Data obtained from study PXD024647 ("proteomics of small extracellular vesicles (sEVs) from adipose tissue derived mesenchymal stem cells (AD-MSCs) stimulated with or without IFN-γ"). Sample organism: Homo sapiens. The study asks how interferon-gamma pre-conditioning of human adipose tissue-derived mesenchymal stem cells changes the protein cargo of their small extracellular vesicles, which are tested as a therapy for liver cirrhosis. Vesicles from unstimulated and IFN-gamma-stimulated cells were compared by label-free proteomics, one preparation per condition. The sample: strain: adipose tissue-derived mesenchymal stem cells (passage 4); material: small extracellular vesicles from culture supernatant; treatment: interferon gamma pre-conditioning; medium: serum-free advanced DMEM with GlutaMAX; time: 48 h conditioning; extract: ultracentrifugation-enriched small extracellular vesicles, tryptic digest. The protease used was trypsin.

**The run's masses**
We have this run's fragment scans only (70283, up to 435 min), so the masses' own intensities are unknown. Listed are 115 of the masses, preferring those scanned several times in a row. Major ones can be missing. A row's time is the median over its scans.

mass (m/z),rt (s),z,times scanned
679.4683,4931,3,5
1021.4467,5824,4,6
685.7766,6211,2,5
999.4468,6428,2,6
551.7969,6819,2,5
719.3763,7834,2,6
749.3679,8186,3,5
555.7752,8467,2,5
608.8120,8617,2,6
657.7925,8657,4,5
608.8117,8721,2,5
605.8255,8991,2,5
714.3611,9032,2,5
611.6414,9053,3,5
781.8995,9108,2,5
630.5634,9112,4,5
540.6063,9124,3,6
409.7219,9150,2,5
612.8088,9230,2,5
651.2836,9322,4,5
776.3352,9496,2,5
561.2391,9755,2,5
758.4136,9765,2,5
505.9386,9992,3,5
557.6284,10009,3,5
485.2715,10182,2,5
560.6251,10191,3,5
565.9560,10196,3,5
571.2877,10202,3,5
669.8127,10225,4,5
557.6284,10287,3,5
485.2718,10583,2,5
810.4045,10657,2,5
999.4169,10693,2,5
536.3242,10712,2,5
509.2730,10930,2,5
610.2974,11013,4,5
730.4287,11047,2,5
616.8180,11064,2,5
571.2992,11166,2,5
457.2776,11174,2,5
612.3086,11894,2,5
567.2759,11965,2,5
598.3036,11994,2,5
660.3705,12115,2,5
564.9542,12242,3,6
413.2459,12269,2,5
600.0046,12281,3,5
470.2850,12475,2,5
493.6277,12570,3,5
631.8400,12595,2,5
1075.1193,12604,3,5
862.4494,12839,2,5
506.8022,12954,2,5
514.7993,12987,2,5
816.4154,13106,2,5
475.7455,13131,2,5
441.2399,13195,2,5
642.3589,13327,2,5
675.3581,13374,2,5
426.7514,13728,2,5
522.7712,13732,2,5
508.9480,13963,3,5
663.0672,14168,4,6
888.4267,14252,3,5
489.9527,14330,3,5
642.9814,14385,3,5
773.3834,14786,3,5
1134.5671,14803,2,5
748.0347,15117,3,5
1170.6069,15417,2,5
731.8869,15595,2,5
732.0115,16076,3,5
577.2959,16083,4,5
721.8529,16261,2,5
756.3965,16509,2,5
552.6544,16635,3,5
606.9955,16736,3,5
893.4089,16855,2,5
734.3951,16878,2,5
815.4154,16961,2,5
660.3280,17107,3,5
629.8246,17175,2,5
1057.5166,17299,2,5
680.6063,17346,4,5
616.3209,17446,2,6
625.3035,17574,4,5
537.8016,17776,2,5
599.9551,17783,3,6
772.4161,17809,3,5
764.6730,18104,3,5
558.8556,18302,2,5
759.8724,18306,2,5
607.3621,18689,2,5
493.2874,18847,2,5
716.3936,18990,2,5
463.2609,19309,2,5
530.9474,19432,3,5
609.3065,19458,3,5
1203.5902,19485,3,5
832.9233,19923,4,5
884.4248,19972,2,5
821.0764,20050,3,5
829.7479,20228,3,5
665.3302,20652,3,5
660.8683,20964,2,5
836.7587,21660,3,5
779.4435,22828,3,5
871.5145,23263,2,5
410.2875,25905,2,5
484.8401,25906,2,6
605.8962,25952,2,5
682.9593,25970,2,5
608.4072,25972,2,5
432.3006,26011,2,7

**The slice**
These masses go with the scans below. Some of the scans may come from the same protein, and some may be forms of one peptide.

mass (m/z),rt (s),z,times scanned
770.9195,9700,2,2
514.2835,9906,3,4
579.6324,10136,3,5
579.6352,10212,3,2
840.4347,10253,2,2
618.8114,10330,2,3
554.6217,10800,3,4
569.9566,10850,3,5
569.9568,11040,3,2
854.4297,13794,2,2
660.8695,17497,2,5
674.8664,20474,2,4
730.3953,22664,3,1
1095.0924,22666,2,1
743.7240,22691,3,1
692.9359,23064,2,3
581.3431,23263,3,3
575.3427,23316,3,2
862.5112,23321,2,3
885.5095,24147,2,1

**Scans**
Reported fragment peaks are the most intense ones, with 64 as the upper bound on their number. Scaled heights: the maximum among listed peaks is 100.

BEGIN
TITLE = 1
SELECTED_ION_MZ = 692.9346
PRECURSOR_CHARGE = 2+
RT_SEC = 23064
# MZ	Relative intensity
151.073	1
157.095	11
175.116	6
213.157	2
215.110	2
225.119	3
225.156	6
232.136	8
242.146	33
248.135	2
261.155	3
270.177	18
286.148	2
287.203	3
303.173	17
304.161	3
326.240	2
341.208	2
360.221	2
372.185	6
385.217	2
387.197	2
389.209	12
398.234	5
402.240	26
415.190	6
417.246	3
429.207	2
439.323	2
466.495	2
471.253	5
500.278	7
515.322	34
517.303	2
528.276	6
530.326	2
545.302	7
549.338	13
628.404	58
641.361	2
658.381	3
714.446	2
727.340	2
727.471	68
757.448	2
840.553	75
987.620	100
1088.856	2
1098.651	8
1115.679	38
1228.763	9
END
Peptide candidates:
  GVLQFLVLLVAGR	secure
Source protein: Collagen alpha-3(VI) chain (COL6A3, P12111)
Interpreted peaks:
- 157.095: b2
- 175.116: y1
- 213.157: int(VL)
- 215.110: y2-NH3
- 232.136: y2
- 242.146: int(LQ)
- 261.155: int(FL)
- 270.177: b3
- 286.148: y3-NH3
- 303.173: y3
- 326.240: int(LVL)
- 360.221: int(FLV)
- 385.217: y4-NH3
- 389.209: int(LQF)
- 398.234: b4
- 402.240: y4
- 439.323: int(LVLL)
- 515.322: y5
- 517.303: a5
- 528.276: b5-NH3
- 545.302: b5
- 628.404: y6
- 641.361: b6-NH3
- 658.381: b6
- 727.471: y7
- 757.448: b7
- 840.553: y8
- 987.620: y9
- 1098.651: y10-NH3
- 1115.679: y10
- 1228.763: y11

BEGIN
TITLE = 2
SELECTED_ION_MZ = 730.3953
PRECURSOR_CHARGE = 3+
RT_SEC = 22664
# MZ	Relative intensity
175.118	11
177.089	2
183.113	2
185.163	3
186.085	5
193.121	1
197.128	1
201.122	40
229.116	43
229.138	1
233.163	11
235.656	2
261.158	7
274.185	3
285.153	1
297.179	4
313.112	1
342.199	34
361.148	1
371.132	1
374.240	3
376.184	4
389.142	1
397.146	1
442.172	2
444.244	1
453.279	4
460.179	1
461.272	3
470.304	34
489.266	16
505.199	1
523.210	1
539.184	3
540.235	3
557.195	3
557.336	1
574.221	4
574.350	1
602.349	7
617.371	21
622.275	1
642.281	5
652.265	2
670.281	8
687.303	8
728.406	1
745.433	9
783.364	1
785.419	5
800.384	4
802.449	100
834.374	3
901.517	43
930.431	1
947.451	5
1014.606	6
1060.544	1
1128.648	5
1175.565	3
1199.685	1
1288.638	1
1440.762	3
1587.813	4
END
Peptide candidates:
  DILFLFD(-h2o)GSANLVGQFPVVR	favoured
  DILFLFDGS(-h2o)ANLVGQFPVVR	outside chance
The site of the modification is ambiguous.
Source protein: Collagen alpha-3(VI) chain (COL6A3, P12111)
Interpreted peaks for the first candidate:
- 175.118: y1
- 186.085: int(AN)
- 197.128: int(PV)
- 201.122: a2
- 229.116: b2
- 233.163: int(LF-CO)
- 235.656: y4++
- 261.158: int(LF)
- 274.185: y2
- 285.153: int(VGQ)
- 313.112: int(D(-h2o)GSA)
- 342.199: b3
- 374.240: int(ILF)
- 389.142: int(FD(-h2o)GS)
- 453.279: y4-NH3
- 461.272: a4
- 470.304: y4
- 489.266: b4
- 602.349: b5
- 617.371: y5
- 728.406: y6-NH3
- 745.433: y6
- 785.419: y7-NH3
- 802.449: y7
- 901.517: y8
- 1014.606: y9
- 1128.648: y10
- 1175.565: b11
- 1199.685: y11
- 1288.638: b12
- 1587.813: y15

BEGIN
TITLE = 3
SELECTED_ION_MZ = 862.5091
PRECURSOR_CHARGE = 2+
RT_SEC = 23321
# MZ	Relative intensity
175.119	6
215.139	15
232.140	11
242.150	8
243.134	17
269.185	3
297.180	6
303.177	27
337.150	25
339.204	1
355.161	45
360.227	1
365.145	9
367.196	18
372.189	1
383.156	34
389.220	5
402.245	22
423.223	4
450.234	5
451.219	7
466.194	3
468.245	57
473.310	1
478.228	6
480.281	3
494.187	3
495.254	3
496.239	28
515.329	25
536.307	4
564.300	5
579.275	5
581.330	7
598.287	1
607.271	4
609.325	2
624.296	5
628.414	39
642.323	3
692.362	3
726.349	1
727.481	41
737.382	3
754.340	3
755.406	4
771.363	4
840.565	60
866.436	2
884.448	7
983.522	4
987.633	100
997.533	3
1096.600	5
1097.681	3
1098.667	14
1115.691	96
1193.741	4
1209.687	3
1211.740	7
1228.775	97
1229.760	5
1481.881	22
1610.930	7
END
Against scan 1, this peptide measures about 339.15 Da heavier. Recurring here: scan 1's y4, y5, y6, y7, y8, y9, y10 and y11. Shifted by that mass: scan 1's b2 to 496.239 (b5 here), b3 to 609.325 (b6 here), b4 to 737.382 (b7 here), b5 to 884.448 (b8 here), b6 to 997.533 (b9 here).
Peptide candidates:
  IED(-h2o)GVLQFLVLLVAGR	probable
Source protein: Collagen alpha-3(VI) chain (COL6A3, P12111)
Interpreted peaks:
- 175.119: y1
- 215.139: a2
- 232.140: y2
- 242.150: int(LQ)
- 243.134: b2
- 303.177: y3
- 360.227: int(FLV)
- 367.196: int(D(-h2o)GVL)
- 383.156: int(ED(-h2o)GV)
- 389.220: int(LQF)
- 402.245: y4
- 468.245: a5
- 473.310: int(FLVL)
- 478.228: b5-H2O
- 496.239: b5
- 515.329: y5
- 581.330: a6
- 609.325: b6
- 628.414: y6
- 727.481: y7
- 737.382: b7
- 840.565: y8
- 866.436: b8-H2O
- 884.448: b8
- 987.633: y9
- 997.533: b9
- 1096.600: b10
- 1098.667: y10-NH3
- 1115.691: y10
- 1209.687: b11
- 1211.740: y11-NH3
- 1228.775: y11
- 1481.881: y14
- 1610.930: y15

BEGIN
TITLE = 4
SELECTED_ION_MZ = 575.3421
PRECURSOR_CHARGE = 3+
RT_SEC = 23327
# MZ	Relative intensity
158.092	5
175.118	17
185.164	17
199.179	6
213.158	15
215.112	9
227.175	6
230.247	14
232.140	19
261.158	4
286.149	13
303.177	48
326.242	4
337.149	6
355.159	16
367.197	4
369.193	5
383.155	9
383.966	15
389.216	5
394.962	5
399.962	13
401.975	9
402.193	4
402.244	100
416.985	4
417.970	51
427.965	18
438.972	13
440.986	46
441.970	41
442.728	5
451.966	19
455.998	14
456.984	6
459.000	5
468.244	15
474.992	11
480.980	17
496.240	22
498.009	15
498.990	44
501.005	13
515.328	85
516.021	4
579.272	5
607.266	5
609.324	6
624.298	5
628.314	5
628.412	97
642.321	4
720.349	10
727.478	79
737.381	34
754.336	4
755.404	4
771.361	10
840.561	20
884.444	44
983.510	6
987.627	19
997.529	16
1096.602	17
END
The same neutral mass as scan 3, in a different charge state and at about the same time. Shared peaks include that scan's y2, y3, y4, y5, y6, y7, y8 and y9.
Peptide candidates:
  IED(-h2o)GVLQFLVLLVAGR	favoured
  IE(-h2o)DGVLQFLVLLVAGR	outside chance
The site of the modification is ambiguous.
Source protein: Collagen alpha-3(VI) chain (COL6A3, P12111)
Interpreted peaks for the first candidate:
- 158.092: y1-NH3
- 175.118: y1
- 185.164: int(VL-CO)
- 199.179: int(LL-CO)
- 213.158: int(VL)
- 215.112: y2-NH3
- 227.175: int(LL)
- 232.140: y2
- 261.158: int(FL)
- 286.149: y3-NH3
- 303.177: y3
- 326.242: int(LVL)
- 367.197: int(D(-h2o)GVL)
- 383.155: int(ED(-h2o)GV)
- 389.216: int(LQF)
- 402.244: y4
- 468.244: a5
- 496.240: b5
- 515.328: y5
- 609.324: b6
- 628.412: y6
- 720.349: b7-NH3
- 727.478: y7
- 737.381: b7
- 840.561: y8
- 884.444: b8
- 987.627: y9
- 997.529: b9
- 1096.602: b10

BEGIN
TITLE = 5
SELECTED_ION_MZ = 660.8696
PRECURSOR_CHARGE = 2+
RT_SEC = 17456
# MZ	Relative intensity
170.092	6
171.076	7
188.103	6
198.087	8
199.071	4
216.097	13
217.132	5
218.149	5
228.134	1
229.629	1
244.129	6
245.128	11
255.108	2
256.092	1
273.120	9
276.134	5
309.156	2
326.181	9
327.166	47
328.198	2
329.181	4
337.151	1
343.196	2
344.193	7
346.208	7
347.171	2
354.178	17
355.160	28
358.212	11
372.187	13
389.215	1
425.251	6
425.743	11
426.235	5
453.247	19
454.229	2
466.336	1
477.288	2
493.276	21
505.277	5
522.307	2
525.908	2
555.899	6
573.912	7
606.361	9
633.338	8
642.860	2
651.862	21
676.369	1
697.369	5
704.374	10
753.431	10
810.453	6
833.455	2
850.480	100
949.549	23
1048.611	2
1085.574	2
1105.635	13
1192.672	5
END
Peptide candidates:
  QSGVVPFIFQAK	secure
Source protein: Collagen alpha-3(VI) chain (COL6A3, P12111)
Interpreted peaks:
- 188.103: a2
- 198.087: b2-H2O
- 199.071: b2-NH3
- 216.097: b2
- 217.132: int(PF-CO)
- 218.149: y2
- 244.129: int(SGV)
- 245.128: int(PF)
- 255.108: b3-H2O
- 256.092: b3-NH3
- 273.120: b3
- 276.134: int(FQ)
- 328.198: y3-H2O
- 329.181: y3-NH3
- 343.196: int(SGVV)
- 344.193: a4
- 346.208: y3
- 347.171: int(FQA)
- 354.178: b4-H2O
- 355.160: b4-NH3
- 358.212: int(PFI)
- 372.187: b4
- 389.215: int(IFQ)
- 425.743: y7++
- 453.247: b5-H2O
- 454.229: b5-NH3
- 493.276: y4
- 505.277: int(PFIF)
- 606.361: y5
- 633.338: int(PFIFQ)
- 651.862: parent-H2O++
- 697.369: b7-H2O
- 704.374: int(PFIFQA)
- 753.431: y6
- 810.453: b8-H2O
- 833.455: y7-NH3
- 850.480: y7
- 949.549: y8
- 1048.611: y9
- 1085.574: b10-H2O
- 1105.635: y10
- 1192.672: y11

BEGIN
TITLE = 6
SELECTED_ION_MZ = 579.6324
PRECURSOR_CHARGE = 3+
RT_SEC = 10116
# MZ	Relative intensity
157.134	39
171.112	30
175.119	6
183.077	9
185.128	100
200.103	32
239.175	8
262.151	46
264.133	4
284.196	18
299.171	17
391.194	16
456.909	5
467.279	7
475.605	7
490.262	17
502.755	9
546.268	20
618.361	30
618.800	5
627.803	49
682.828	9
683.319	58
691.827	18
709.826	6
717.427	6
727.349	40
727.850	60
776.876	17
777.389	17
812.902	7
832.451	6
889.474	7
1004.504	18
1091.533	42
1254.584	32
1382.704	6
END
Peptide candidates:
  IAVAQYSDD(cam)VKVESR	uncertain
  IAVAQYSD(cam)DVKVESR	outside chance
The site of the modification is ambiguous.
Source protein: Collagen alpha-3(VI) chain (COL6A3, P12111), if the peptide is right
Interpreted peaks for the first candidate:
- 157.134: a2
- 171.112: int(AV)
- 175.119: y1
- 185.128: b2
- 200.103: int(AQ)
- 262.151: y2
- 284.196: b3
- 299.171: int(VAQ)
- 391.194: y3
- 490.262: y4
- 502.755: y8++
- 546.268: y9++
- 618.361: y5
- 618.800: y10-H2O++
- 627.803: y10++
- 682.828: y11-H2O++
- 683.319: y11-NH3++
- 691.827: y11++
- 717.427: y6
- 727.349: y12++
- 727.850: y12++ isotope
- 776.876: y13++
- 889.474: y7
- 1004.504: y8
- 1091.533: y9
- 1254.584: y10

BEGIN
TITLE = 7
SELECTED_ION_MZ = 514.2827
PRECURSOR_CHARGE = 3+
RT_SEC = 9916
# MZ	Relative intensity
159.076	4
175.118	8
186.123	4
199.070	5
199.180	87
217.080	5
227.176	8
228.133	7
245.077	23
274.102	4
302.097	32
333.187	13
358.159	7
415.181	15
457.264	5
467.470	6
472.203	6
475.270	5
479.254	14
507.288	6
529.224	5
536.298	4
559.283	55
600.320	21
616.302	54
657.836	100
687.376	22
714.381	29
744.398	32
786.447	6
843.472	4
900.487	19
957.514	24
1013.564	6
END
Peptide candidates:
  IIDE(cam)LNVKPEGTR	favoured
Source protein: Collagen alpha-3(VI) chain (COL6A3, P12111), if the peptide is right
Interpreted peaks:
- 159.076: int(GT)
- 175.118: y1
- 199.180: a2
- 227.176: b2
- 228.133: int(LN)
- 274.102: int(DE(cam)-CO)
- 302.097: int(DE(cam))
- 333.187: y3
- 415.181: int(IDE(cam))
- 507.288: y9++
- 529.224: int(DE(cam)LN)
- 559.283: y5
- 600.320: y10++
- 657.836: y11++
- 687.376: y6
- 714.381: y12++
- 786.447: y7
- 900.487: y8
- 1013.564: y9

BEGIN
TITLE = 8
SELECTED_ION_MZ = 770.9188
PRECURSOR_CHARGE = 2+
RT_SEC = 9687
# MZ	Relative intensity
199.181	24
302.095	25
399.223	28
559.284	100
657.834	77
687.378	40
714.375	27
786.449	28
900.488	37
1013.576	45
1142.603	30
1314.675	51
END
Peptide candidates:
  IID(cam)ELNVKPEGTR	probable
Source protein: Collagen alpha-3(VI) chain (COL6A3, P12111)
Interpreted peaks:
- 199.181: a2
- 399.223: b3
- 559.284: y5
- 657.834: y11++
- 687.378: y6
- 714.375: y12++
- 786.449: y7
- 900.488: y8
- 1013.576: y9
- 1142.603: y10
- 1314.675: y11

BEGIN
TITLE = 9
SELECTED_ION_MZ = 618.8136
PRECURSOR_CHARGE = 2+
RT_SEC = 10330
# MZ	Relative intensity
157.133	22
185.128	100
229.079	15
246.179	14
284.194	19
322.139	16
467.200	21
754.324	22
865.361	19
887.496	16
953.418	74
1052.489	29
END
Peptide candidates:
  IAVAQYS(fo)DDVK	outside chance
Source protein: Collagen alpha-3(VI) chain (COL6A3, P12111), if the peptide is right
Interpreted peaks:
- 157.133: a2
- 185.128: b2
- 246.179: y2
- 284.194: b3
- 754.324: y6
- 865.361: y7-NH3
- 953.418: y8
- 1052.489: y9

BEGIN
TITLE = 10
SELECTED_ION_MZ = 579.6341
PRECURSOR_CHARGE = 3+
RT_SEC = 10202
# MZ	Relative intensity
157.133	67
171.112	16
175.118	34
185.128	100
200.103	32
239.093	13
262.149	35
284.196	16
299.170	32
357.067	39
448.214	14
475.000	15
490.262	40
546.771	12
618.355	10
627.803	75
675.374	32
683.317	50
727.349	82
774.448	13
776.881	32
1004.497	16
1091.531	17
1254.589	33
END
Peptide candidates:
  IAVAQYSDDVKVE(cam)SR	outside chance
  IAVAQYSDDVK(cam)VESR	outside chance
  IAVAQYSDD(cam)VKVESR	outside chance
  IAVAQYSD(cam)DVKVESR	outside chance
The site of the modification is ambiguous.
Source protein: Collagen alpha-3(VI) chain (COL6A3, P12111), if the peptide is right
Interpreted peaks for the first candidate:
- 157.133: a2
- 171.112: int(AV)
- 175.118: y1
- 185.128: b2
- 200.103: int(AQ)
- 262.149: y2
- 284.196: b3
- 299.170: int(VAQ)
- 448.214: y3
- 627.803: y10++
- 675.374: y5
- 683.317: y11-NH3++
- 727.349: y12++
- 774.448: y6
- 776.881: y13++
- 1004.497: y8
- 1091.531: y9
- 1254.589: y10

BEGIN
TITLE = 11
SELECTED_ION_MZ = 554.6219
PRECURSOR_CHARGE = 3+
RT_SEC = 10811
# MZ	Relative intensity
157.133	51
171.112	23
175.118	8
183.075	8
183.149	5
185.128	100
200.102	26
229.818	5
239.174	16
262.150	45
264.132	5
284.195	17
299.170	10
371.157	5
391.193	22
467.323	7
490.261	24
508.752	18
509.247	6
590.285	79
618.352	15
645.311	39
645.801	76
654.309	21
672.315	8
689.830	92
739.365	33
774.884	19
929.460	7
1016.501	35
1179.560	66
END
Peptide candidates:
  IAVAQYSD(-h2o)DVKVESR	uncertain
  IAVAQYSDD(-h2o)VKVESR	uncertain
The site of the modification is ambiguous.
Source protein: Collagen alpha-3(VI) chain (COL6A3, P12111)
Interpreted peaks for the first candidate:
- 157.133: a2
- 171.112: int(AV)
- 175.118: y1
- 185.128: b2
- 200.102: int(AQ)
- 262.150: y2
- 284.195: b3
- 299.170: int(VAQ)
- 391.193: y3
- 490.261: y4
- 508.752: y9++
- 590.285: y10++
- 618.352: y5
- 645.311: y11-H2O++
- 645.801: y11-NH3++
- 654.309: y11++
- 689.830: y12++
- 739.365: y13++
- 774.884: y14++
- 929.460: y8
- 1016.501: y9
- 1179.560: y10

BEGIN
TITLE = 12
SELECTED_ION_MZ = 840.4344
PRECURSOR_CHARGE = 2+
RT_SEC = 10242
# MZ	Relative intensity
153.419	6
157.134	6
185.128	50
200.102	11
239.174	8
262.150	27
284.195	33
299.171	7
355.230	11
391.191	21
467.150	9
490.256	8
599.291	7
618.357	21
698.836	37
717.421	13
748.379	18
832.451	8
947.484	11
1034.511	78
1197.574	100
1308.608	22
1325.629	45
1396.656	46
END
Peptide candidates:
  IAVAQYSDDVKVESR	secure
Source protein: Collagen alpha-3(VI) chain (COL6A3, P12111)
Interpreted peaks:
- 157.134: a2
- 185.128: b2
- 200.102: int(AQ)
- 262.150: y2
- 284.195: b3
- 299.171: int(VAQ)
- 355.230: b4
- 391.191: y3
- 490.256: y4
- 599.291: y10++
- 618.357: y5
- 698.836: y12++
- 717.421: y6
- 748.379: y13++
- 832.451: y7
- 947.484: y8
- 1034.511: y9
- 1197.574: y10
- 1308.608: y11-NH3
- 1325.629: y11
- 1396.656: y12

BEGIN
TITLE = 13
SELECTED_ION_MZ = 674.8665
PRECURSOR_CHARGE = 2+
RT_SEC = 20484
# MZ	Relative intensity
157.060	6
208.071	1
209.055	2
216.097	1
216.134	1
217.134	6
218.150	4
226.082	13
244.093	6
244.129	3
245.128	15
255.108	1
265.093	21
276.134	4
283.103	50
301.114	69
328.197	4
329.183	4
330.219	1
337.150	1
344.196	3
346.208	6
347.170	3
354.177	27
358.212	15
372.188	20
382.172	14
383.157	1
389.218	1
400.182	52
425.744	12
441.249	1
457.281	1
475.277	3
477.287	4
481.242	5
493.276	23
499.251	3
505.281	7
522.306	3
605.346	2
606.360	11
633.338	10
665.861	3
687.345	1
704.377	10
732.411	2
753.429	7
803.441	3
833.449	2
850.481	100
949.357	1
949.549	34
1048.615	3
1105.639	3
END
Relative to scan 5, this peptide measures about 27.99 Da heavier. The peaks in common include scan 5's y4, y5, y6, y7, y7++, y8, y9 and y10. Shifted by that mass: scan 5's b2 to 244.093, b3 to 301.114, b4 to 400.182.
Peptide candidates:
  (fo)-QSGVVPFIFQAK	probable
Source protein: Collagen alpha-3(VI) chain (COL6A3, P12111)
Interpreted peaks:
- 157.060: b1
- 216.097: a2
- 217.134: int(PF-CO)
- 218.150: y2
- 226.082: b2-H2O
- 244.093: b2
- 244.129: int(SGV)
- 245.128: int(PF)
- 276.134: int(FQ)
- 283.103: b3-H2O
- 301.114: b3
- 328.197: y3-H2O
- 329.183: y3-NH3
- 344.196: int(VPF)
- 346.208: y3
- 347.170: int(FQA)
- 358.212: int(PFI)
- 372.188: a4
- 382.172: b4-H2O
- 383.157: b4-NH3
- 389.218: int(IFQ)
- 400.182: b4
- 425.744: y7++
- 457.281: int(VPFI)
- 475.277: y8++
- 481.242: b5-H2O
- 493.276: y4
- 499.251: b5
- 505.281: int(PFIF)
- 606.360: y5
- 633.338: int(PFIFQ)
- 665.861: parent-H2O++
- 704.377: int(PFIFQA)
- 753.429: y6
- 833.449: y7-NH3
- 850.481: y7
- 949.549: y8
- 1048.615: y9
- 1105.639: y10

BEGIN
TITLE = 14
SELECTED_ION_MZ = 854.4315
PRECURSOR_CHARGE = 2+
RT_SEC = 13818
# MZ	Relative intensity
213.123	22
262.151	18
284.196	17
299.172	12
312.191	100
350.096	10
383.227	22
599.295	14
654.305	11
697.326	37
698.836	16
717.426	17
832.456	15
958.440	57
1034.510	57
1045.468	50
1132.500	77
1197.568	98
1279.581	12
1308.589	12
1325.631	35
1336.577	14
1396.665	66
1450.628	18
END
Relative to scan 12, the neutral mass is about 27.99 Da heavier. Recurring here: that scan's y6, y7, y9, y10, y10++, y11, y12 and y12++. Moved by the same mass: scan 12's b2 to 213.123, b3 to 312.191, b4 to 383.227.
Peptide candidates:
  (fo)-IAVAQYSDDVKVESR	probable
Source protein: Collagen alpha-3(VI) chain (COL6A3, P12111)
Interpreted peaks:
- 213.123: b2
- 262.151: y2
- 284.196: a3
- 299.172: int(VAQ)
- 312.191: b3
- 383.227: b4
- 599.295: y10++
- 698.836: y12++
- 717.426: y6
- 832.456: y7
- 1034.510: y9
- 1197.568: y10
- 1308.589: y11-NH3
- 1325.631: y11
- 1396.665: y12

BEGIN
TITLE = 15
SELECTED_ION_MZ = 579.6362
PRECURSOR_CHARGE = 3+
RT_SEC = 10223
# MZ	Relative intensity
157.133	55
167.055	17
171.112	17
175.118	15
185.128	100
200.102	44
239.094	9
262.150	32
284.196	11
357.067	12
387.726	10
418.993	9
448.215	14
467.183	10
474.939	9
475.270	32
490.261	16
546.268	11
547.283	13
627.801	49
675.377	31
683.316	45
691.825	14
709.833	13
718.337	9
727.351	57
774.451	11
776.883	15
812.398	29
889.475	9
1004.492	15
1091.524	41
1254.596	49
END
Compared with scan 12, the neutral mass is about 57.03 Da heavier. Recurring here: scan 12's b2, b3 and y2. Moved by the same mass: that scan's y3 to 448.215, y4 to 547.283, y5 to 675.377, y6 to 774.451, y7 to 889.475.
Peptide candidates:
  IAVAQYSDDVKVE(cam)SR	probable
Source protein: Collagen alpha-3(VI) chain (COL6A3, P12111)
Interpreted peaks:
- 157.133: a2
- 171.112: int(AV)
- 175.118: y1
- 185.128: b2
- 200.102: int(AQ)
- 262.150: y2
- 284.196: b3
- 387.726: y6++
- 448.215: y3
- 546.268: y9++
- 547.283: y4
- 627.801: y10++
- 675.377: y5
- 683.316: y11-NH3++
- 691.825: y11++
- 718.337: y12-H2O++
- 727.351: y12++
- 774.451: y6
- 776.883: y13++
- 812.398: y14++
- 889.475: y7
- 1004.492: y8
- 1091.524: y9
- 1254.596: y10

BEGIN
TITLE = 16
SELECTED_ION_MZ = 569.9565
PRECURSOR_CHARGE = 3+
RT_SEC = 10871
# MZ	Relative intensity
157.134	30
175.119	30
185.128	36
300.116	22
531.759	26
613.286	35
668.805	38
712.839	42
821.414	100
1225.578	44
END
Peptide candidates:
  IAVAQYS(fo)DDVKVESR	outside chance
  IAVAQYSDDVKVES(fo)R	outside chance
The site of the modification is ambiguous.
Source protein: Collagen alpha-3(VI) chain (COL6A3, P12111), if the peptide is right
Interpreted peaks for the first candidate:
- 157.134: a2
- 175.119: y1
- 185.128: b2
- 531.759: y9++
- 613.286: y10++
- 668.805: y11-NH3++
- 712.839: y12++
- 1225.578: y10

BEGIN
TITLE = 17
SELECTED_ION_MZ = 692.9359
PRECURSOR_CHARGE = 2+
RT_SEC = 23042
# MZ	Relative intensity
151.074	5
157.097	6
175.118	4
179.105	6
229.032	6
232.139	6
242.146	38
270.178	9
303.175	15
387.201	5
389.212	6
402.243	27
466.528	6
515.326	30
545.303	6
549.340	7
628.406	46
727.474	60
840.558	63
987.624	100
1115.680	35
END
Same precursor as scan 1 and at about the same time. Shared peaks include scan 1's y3, y4, y5, y6, y7, y8, y9 and y10.
Peptide candidates:
  GVLQFLVLLVAGR	secure
Source protein: Collagen alpha-3(VI) chain (COL6A3, P12111)
Interpreted peaks:
- 157.097: b2
- 175.118: y1
- 232.139: y2
- 242.146: int(LQ)
- 270.178: b3
- 303.175: y3
- 389.212: int(LQF)
- 402.243: y4
- 515.326: y5
- 545.303: b5
- 628.406: y6
- 727.474: y7
- 840.558: y8
- 987.624: y9
- 1115.680: y10

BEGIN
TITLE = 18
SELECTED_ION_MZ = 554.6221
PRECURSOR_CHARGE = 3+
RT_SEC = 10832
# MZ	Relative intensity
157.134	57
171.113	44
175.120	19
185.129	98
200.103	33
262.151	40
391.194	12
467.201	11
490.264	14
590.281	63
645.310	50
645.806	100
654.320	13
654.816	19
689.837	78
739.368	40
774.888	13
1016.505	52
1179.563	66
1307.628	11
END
Peptide candidates:
  IAVAQYSD(-h2o)DVKVESR	uncertain
  IAVAQYSDD(-h2o)VKVESR	uncertain
  IAVAQYS(-h2o)DDVKVESR	outside chance
The site of the modification is ambiguous.
Source protein: Collagen alpha-3(VI) chain (COL6A3, P12111)
Interpreted peaks for the first candidate:
- 157.134: a2
- 171.113: int(AV)
- 175.120: y1
- 185.129: b2
- 200.103: int(AQ)
- 262.151: y2
- 391.194: y3
- 490.264: y4
- 590.281: y10++
- 645.310: y11-H2O++
- 645.806: y11-NH3++
- 654.320: y11++
- 654.816: y11++ isotope
- 689.837: y12++
- 739.368: y13++
- 774.888: y14++
- 1016.505: y9
- 1179.563: y10
- 1307.628: y11

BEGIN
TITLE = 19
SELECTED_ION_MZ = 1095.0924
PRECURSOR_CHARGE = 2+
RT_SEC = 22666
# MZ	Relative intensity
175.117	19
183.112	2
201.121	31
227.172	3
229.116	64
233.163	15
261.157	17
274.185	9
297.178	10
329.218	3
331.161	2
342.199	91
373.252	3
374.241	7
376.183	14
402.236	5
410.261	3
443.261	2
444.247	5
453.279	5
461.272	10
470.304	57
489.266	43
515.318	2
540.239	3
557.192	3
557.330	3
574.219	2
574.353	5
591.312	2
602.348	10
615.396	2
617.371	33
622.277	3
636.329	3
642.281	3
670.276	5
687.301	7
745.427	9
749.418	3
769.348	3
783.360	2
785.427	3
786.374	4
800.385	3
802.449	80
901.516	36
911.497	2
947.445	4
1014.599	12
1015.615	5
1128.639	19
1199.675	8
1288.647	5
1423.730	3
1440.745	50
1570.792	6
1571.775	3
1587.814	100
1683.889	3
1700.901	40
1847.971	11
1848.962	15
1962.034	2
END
Peptide candidates:
  DILFLFD(-h2o)GSANLVGQFPVVR	favoured
  DILFLFDGS(-h2o)ANLVGQFPVVR	outside chance
The site of the modification is ambiguous.
Source protein: Collagen alpha-3(VI) chain (COL6A3, P12111)
Interpreted peaks for the first candidate:
- 175.117: y1
- 201.121: a2
- 227.172: int(IL)
- 229.116: b2
- 233.163: int(LF-CO)
- 261.157: int(LF)
- 274.185: y2
- 342.199: b3
- 373.252: y3
- 374.241: int(ILF)
- 443.261: int(FPVV)
- 453.279: y4-NH3
- 461.272: a4
- 470.304: y4
- 489.266: b4
- 574.353: a5
- 602.348: b5
- 617.371: y5
- 745.427: y6
- 749.418: b6
- 785.427: y7-NH3
- 802.449: y7
- 901.516: y8
- 1014.599: y9
- 1128.639: y10
- 1199.675: y11
- 1288.647: b12
- 1423.730: y14-NH3
- 1440.745: y14
- 1570.792: y15-NH3
- 1587.814: y15
- 1700.901: y16
- 1847.971: y17
- 1848.962: y17 isotope

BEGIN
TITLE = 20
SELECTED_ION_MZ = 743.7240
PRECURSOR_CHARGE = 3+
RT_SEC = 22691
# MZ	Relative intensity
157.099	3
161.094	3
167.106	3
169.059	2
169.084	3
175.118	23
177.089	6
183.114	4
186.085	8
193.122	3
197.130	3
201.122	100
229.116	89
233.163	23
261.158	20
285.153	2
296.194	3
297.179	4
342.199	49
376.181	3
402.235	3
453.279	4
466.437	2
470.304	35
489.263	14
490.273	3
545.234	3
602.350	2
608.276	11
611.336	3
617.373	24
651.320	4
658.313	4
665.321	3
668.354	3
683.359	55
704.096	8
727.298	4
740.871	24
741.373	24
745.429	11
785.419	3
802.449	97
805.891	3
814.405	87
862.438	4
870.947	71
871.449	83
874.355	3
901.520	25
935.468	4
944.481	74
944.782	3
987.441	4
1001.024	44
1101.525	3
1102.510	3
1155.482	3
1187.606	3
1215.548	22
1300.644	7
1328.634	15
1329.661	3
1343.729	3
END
Peptide candidates:
  DILFLFDGSANLVGQFPVVR with a sodium ion in place of a proton (+21.982 Da) (unlocalised)	probable
Source protein: Collagen alpha-3(VI) chain (COL6A3, P12111)
Interpreted peaks:
- 175.118: y1
- 186.085: int(AN)
- 201.122: a2
- 229.116: b2
- 233.163: int(LF-CO)
- 261.158: int(LF)
- 285.153: int(VGQ)
- 296.194: int(PVV)
- 342.199: b3
- 453.279: y4-NH3
- 470.304: y4
- 489.263: b4
- 545.234: int(FLFD(na))
- 602.350: b5
- 617.373: y5
- 740.871: y14++
- 741.373: y14++ isotope
- 745.429: y6
- 785.419: y7-NH3
- 802.449: y7
- 805.891: y15-NH3++
- 814.405: y15++
- 862.438: y16-NH3++
- 870.947: y16++
- 871.449: y16++ isotope
- 901.520: y8
- 935.468: y17-H2O++
- 944.481: y17++
- 1001.024: y18++
- 1215.548: b11
- 1300.644: a12
- 1328.634: b12
- 1343.729: y13

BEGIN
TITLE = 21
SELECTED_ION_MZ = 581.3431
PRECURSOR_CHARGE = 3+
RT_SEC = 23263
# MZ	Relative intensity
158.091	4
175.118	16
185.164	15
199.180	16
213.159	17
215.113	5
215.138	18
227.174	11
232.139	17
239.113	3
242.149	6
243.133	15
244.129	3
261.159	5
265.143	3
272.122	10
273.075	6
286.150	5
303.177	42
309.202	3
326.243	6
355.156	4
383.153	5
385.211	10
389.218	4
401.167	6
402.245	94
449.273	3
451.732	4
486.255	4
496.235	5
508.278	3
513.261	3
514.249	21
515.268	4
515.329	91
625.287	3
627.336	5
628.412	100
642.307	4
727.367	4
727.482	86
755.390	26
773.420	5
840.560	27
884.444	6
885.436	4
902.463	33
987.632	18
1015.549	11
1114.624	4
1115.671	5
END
Compared with scan 3, the neutral mass is about 18.00 Da heavier. Shared peaks include that scan's y2, y3, y4, y5, y6, y7, y8 and y9. Moved by the same mass: scan 3's b5 to 514.249, b6 to 627.336, b7 to 755.390, b8 to 902.463, b9 to 1015.549.
Peptide candidates:
  IEDGVLQFLVLLVAGR	secure
Source protein: Collagen alpha-3(VI) chain (COL6A3, P12111)
Interpreted peaks:
- 158.091: y1-NH3
- 175.118: y1
- 185.164: int(VL-CO)
- 199.180: int(LL-CO)
- 213.159: int(VL)
- 215.113: y2-NH3
- 215.138: a2
- 227.174: int(LL)
- 232.139: y2
- 242.149: int(LQ)
- 243.133: b2
- 261.159: int(FL)
- 272.122: int(DGV)
- 286.150: y3-NH3
- 303.177: y3
- 326.243: int(LVL)
- 389.218: int(LQF)
- 401.167: int(EDGV)
- 402.245: y4
- 486.255: a5
- 496.235: b5-H2O
- 514.249: b5
- 515.329: y5
- 627.336: b6
- 628.412: y6
- 727.482: y7
- 755.390: b7
- 840.560: y8
- 884.444: b8-H2O
- 885.436: b8-NH3
- 902.463: b8
- 987.632: y9
- 1015.549: b9

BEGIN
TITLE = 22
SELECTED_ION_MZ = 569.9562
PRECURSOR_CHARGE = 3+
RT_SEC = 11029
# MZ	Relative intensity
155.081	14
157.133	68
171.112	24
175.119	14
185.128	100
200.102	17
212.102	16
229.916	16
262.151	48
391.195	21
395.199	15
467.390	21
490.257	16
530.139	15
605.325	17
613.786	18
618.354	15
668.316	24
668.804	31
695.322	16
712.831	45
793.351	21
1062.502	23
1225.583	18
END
Against scan 12, the neutral mass is about 27.99 Da heavier. Shared peaks include scan 12's b2, y2, y3, y4 and y5. Moved by the same mass, divided by the ion's charge: scan 12's y9 to 1062.502, y10 to 1225.583, y12++ to 712.831.
Peptide candidates:
  IAVAQYS(fo)DDVKVESR	probable
Source protein: Collagen alpha-3(VI) chain (COL6A3, P12111)
Interpreted peaks:
- 157.133: a2
- 171.112: int(AV)
- 175.119: y1
- 185.128: b2
- 200.102: int(AQ)
- 262.151: y2
- 391.195: y3
- 490.257: y4
- 618.354: y5
- 668.316: y11-H2O++
- 668.804: y11-NH3++
- 712.831: y12++
- 1062.502: y9
- 1225.583: y10

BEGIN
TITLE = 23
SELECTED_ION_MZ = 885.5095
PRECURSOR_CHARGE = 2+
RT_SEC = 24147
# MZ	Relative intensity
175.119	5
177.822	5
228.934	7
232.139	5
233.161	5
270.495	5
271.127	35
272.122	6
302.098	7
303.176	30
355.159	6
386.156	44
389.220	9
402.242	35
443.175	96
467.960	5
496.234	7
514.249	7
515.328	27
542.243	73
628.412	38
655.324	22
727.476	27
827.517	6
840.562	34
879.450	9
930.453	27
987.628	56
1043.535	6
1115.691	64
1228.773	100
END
Against scan 21, the neutral mass is about 28.00 Da heavier. The peaks in common include that scan's y2, y3, y4, y5, y6, y7, y8 and y9. Moved by the same mass: scan 21's b2 to 271.127, b5 to 542.243, b6 to 655.324, b8 to 930.453, b9 to 1043.535.
Peptide candidates:
  (fo)-IEDGVLQFLVLLVAGR	probable
Source protein: Collagen alpha-3(VI) chain (COL6A3, P12111)
Interpreted peaks:
- 175.119: y1
- 232.139: y2
- 271.127: b2
- 272.122: int(DGV)
- 302.098: int(EDG)
- 303.176: y3
- 386.156: b3
- 402.242: y4
- 443.175: b4
- 514.249: a5
- 515.328: y5
- 542.243: b5
- 628.412: y6
- 655.324: b6
- 727.476: y7
- 840.562: y8
- 930.453: b8
- 987.628: y9
- 1043.535: b9
- 1115.691: y10
- 1228.773: y11

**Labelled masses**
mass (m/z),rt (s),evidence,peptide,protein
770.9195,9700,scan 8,IID(cam)ELNVKPEGTR,COL6A3
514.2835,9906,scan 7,IIDE(cam)LNVKPEGTR (uncertain),"COL6A3, if the peptide is right"
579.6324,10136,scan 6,IAVAQYSDD(cam)VKVESR (only a guess),"COL6A3, if the peptide is right"
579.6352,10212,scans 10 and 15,IAVAQYSDDVKVE(cam)SR,COL6A3
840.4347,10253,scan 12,IAVAQYSDDVKVESR,COL6A3
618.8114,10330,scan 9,IAVAQYS(fo)DDVK (only a guess),"COL6A3, if the peptide is right"
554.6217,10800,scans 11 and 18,IAVAQYSD(-h2o)DVKVESR (site uncertain),COL6A3
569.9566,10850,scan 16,IAVAQYS(fo)DDVKVESR (only a guess),"COL6A3, if the peptide is right"
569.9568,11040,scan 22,IAVAQYS(fo)DDVKVESR,COL6A3
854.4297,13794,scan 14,(fo)-IAVAQYSDDVKVESR,COL6A3
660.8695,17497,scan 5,QSGVVPFIFQAK,COL6A3
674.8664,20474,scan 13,(fo)-QSGVVPFIFQAK,COL6A3
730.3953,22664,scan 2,DILFLFD(-h2o)GSANLVGQFPVVR (site uncertain),COL6A3
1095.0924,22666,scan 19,DILFLFD(-h2o)GSANLVGQFPVVR (site uncertain),COL6A3
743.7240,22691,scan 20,DILFLFDGSANLVGQFPVVR with a sodium ion in place of a proton (+21.982 Da) (unlocalised),COL6A3
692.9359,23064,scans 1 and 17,GVLQFLVLLVAGR,COL6A3
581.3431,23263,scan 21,IEDGVLQFLVLLVAGR,COL6A3
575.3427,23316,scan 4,IED(-h2o)GVLQFLVLLVAGR (site uncertain),COL6A3
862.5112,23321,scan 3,IED(-h2o)GVLQFLVLLVAGR,COL6A3
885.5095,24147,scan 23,(fo)-IEDGVLQFLVLLVAGR,COL6A3

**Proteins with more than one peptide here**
- Scans 1, 2, 3, 4, 5, 8, 11, 12, 13, 14, 15, 17, 18, 19, 20, 21, 22 and 23: 6 peptides of Collagen alpha-3(VI) chain (COL6A3, P12111). These scans cover residues 837-856, 862-889, 936-951 and 965-976 of its 3177 residues. Scans 6, 7, 9, 10 and 16 may belong here too.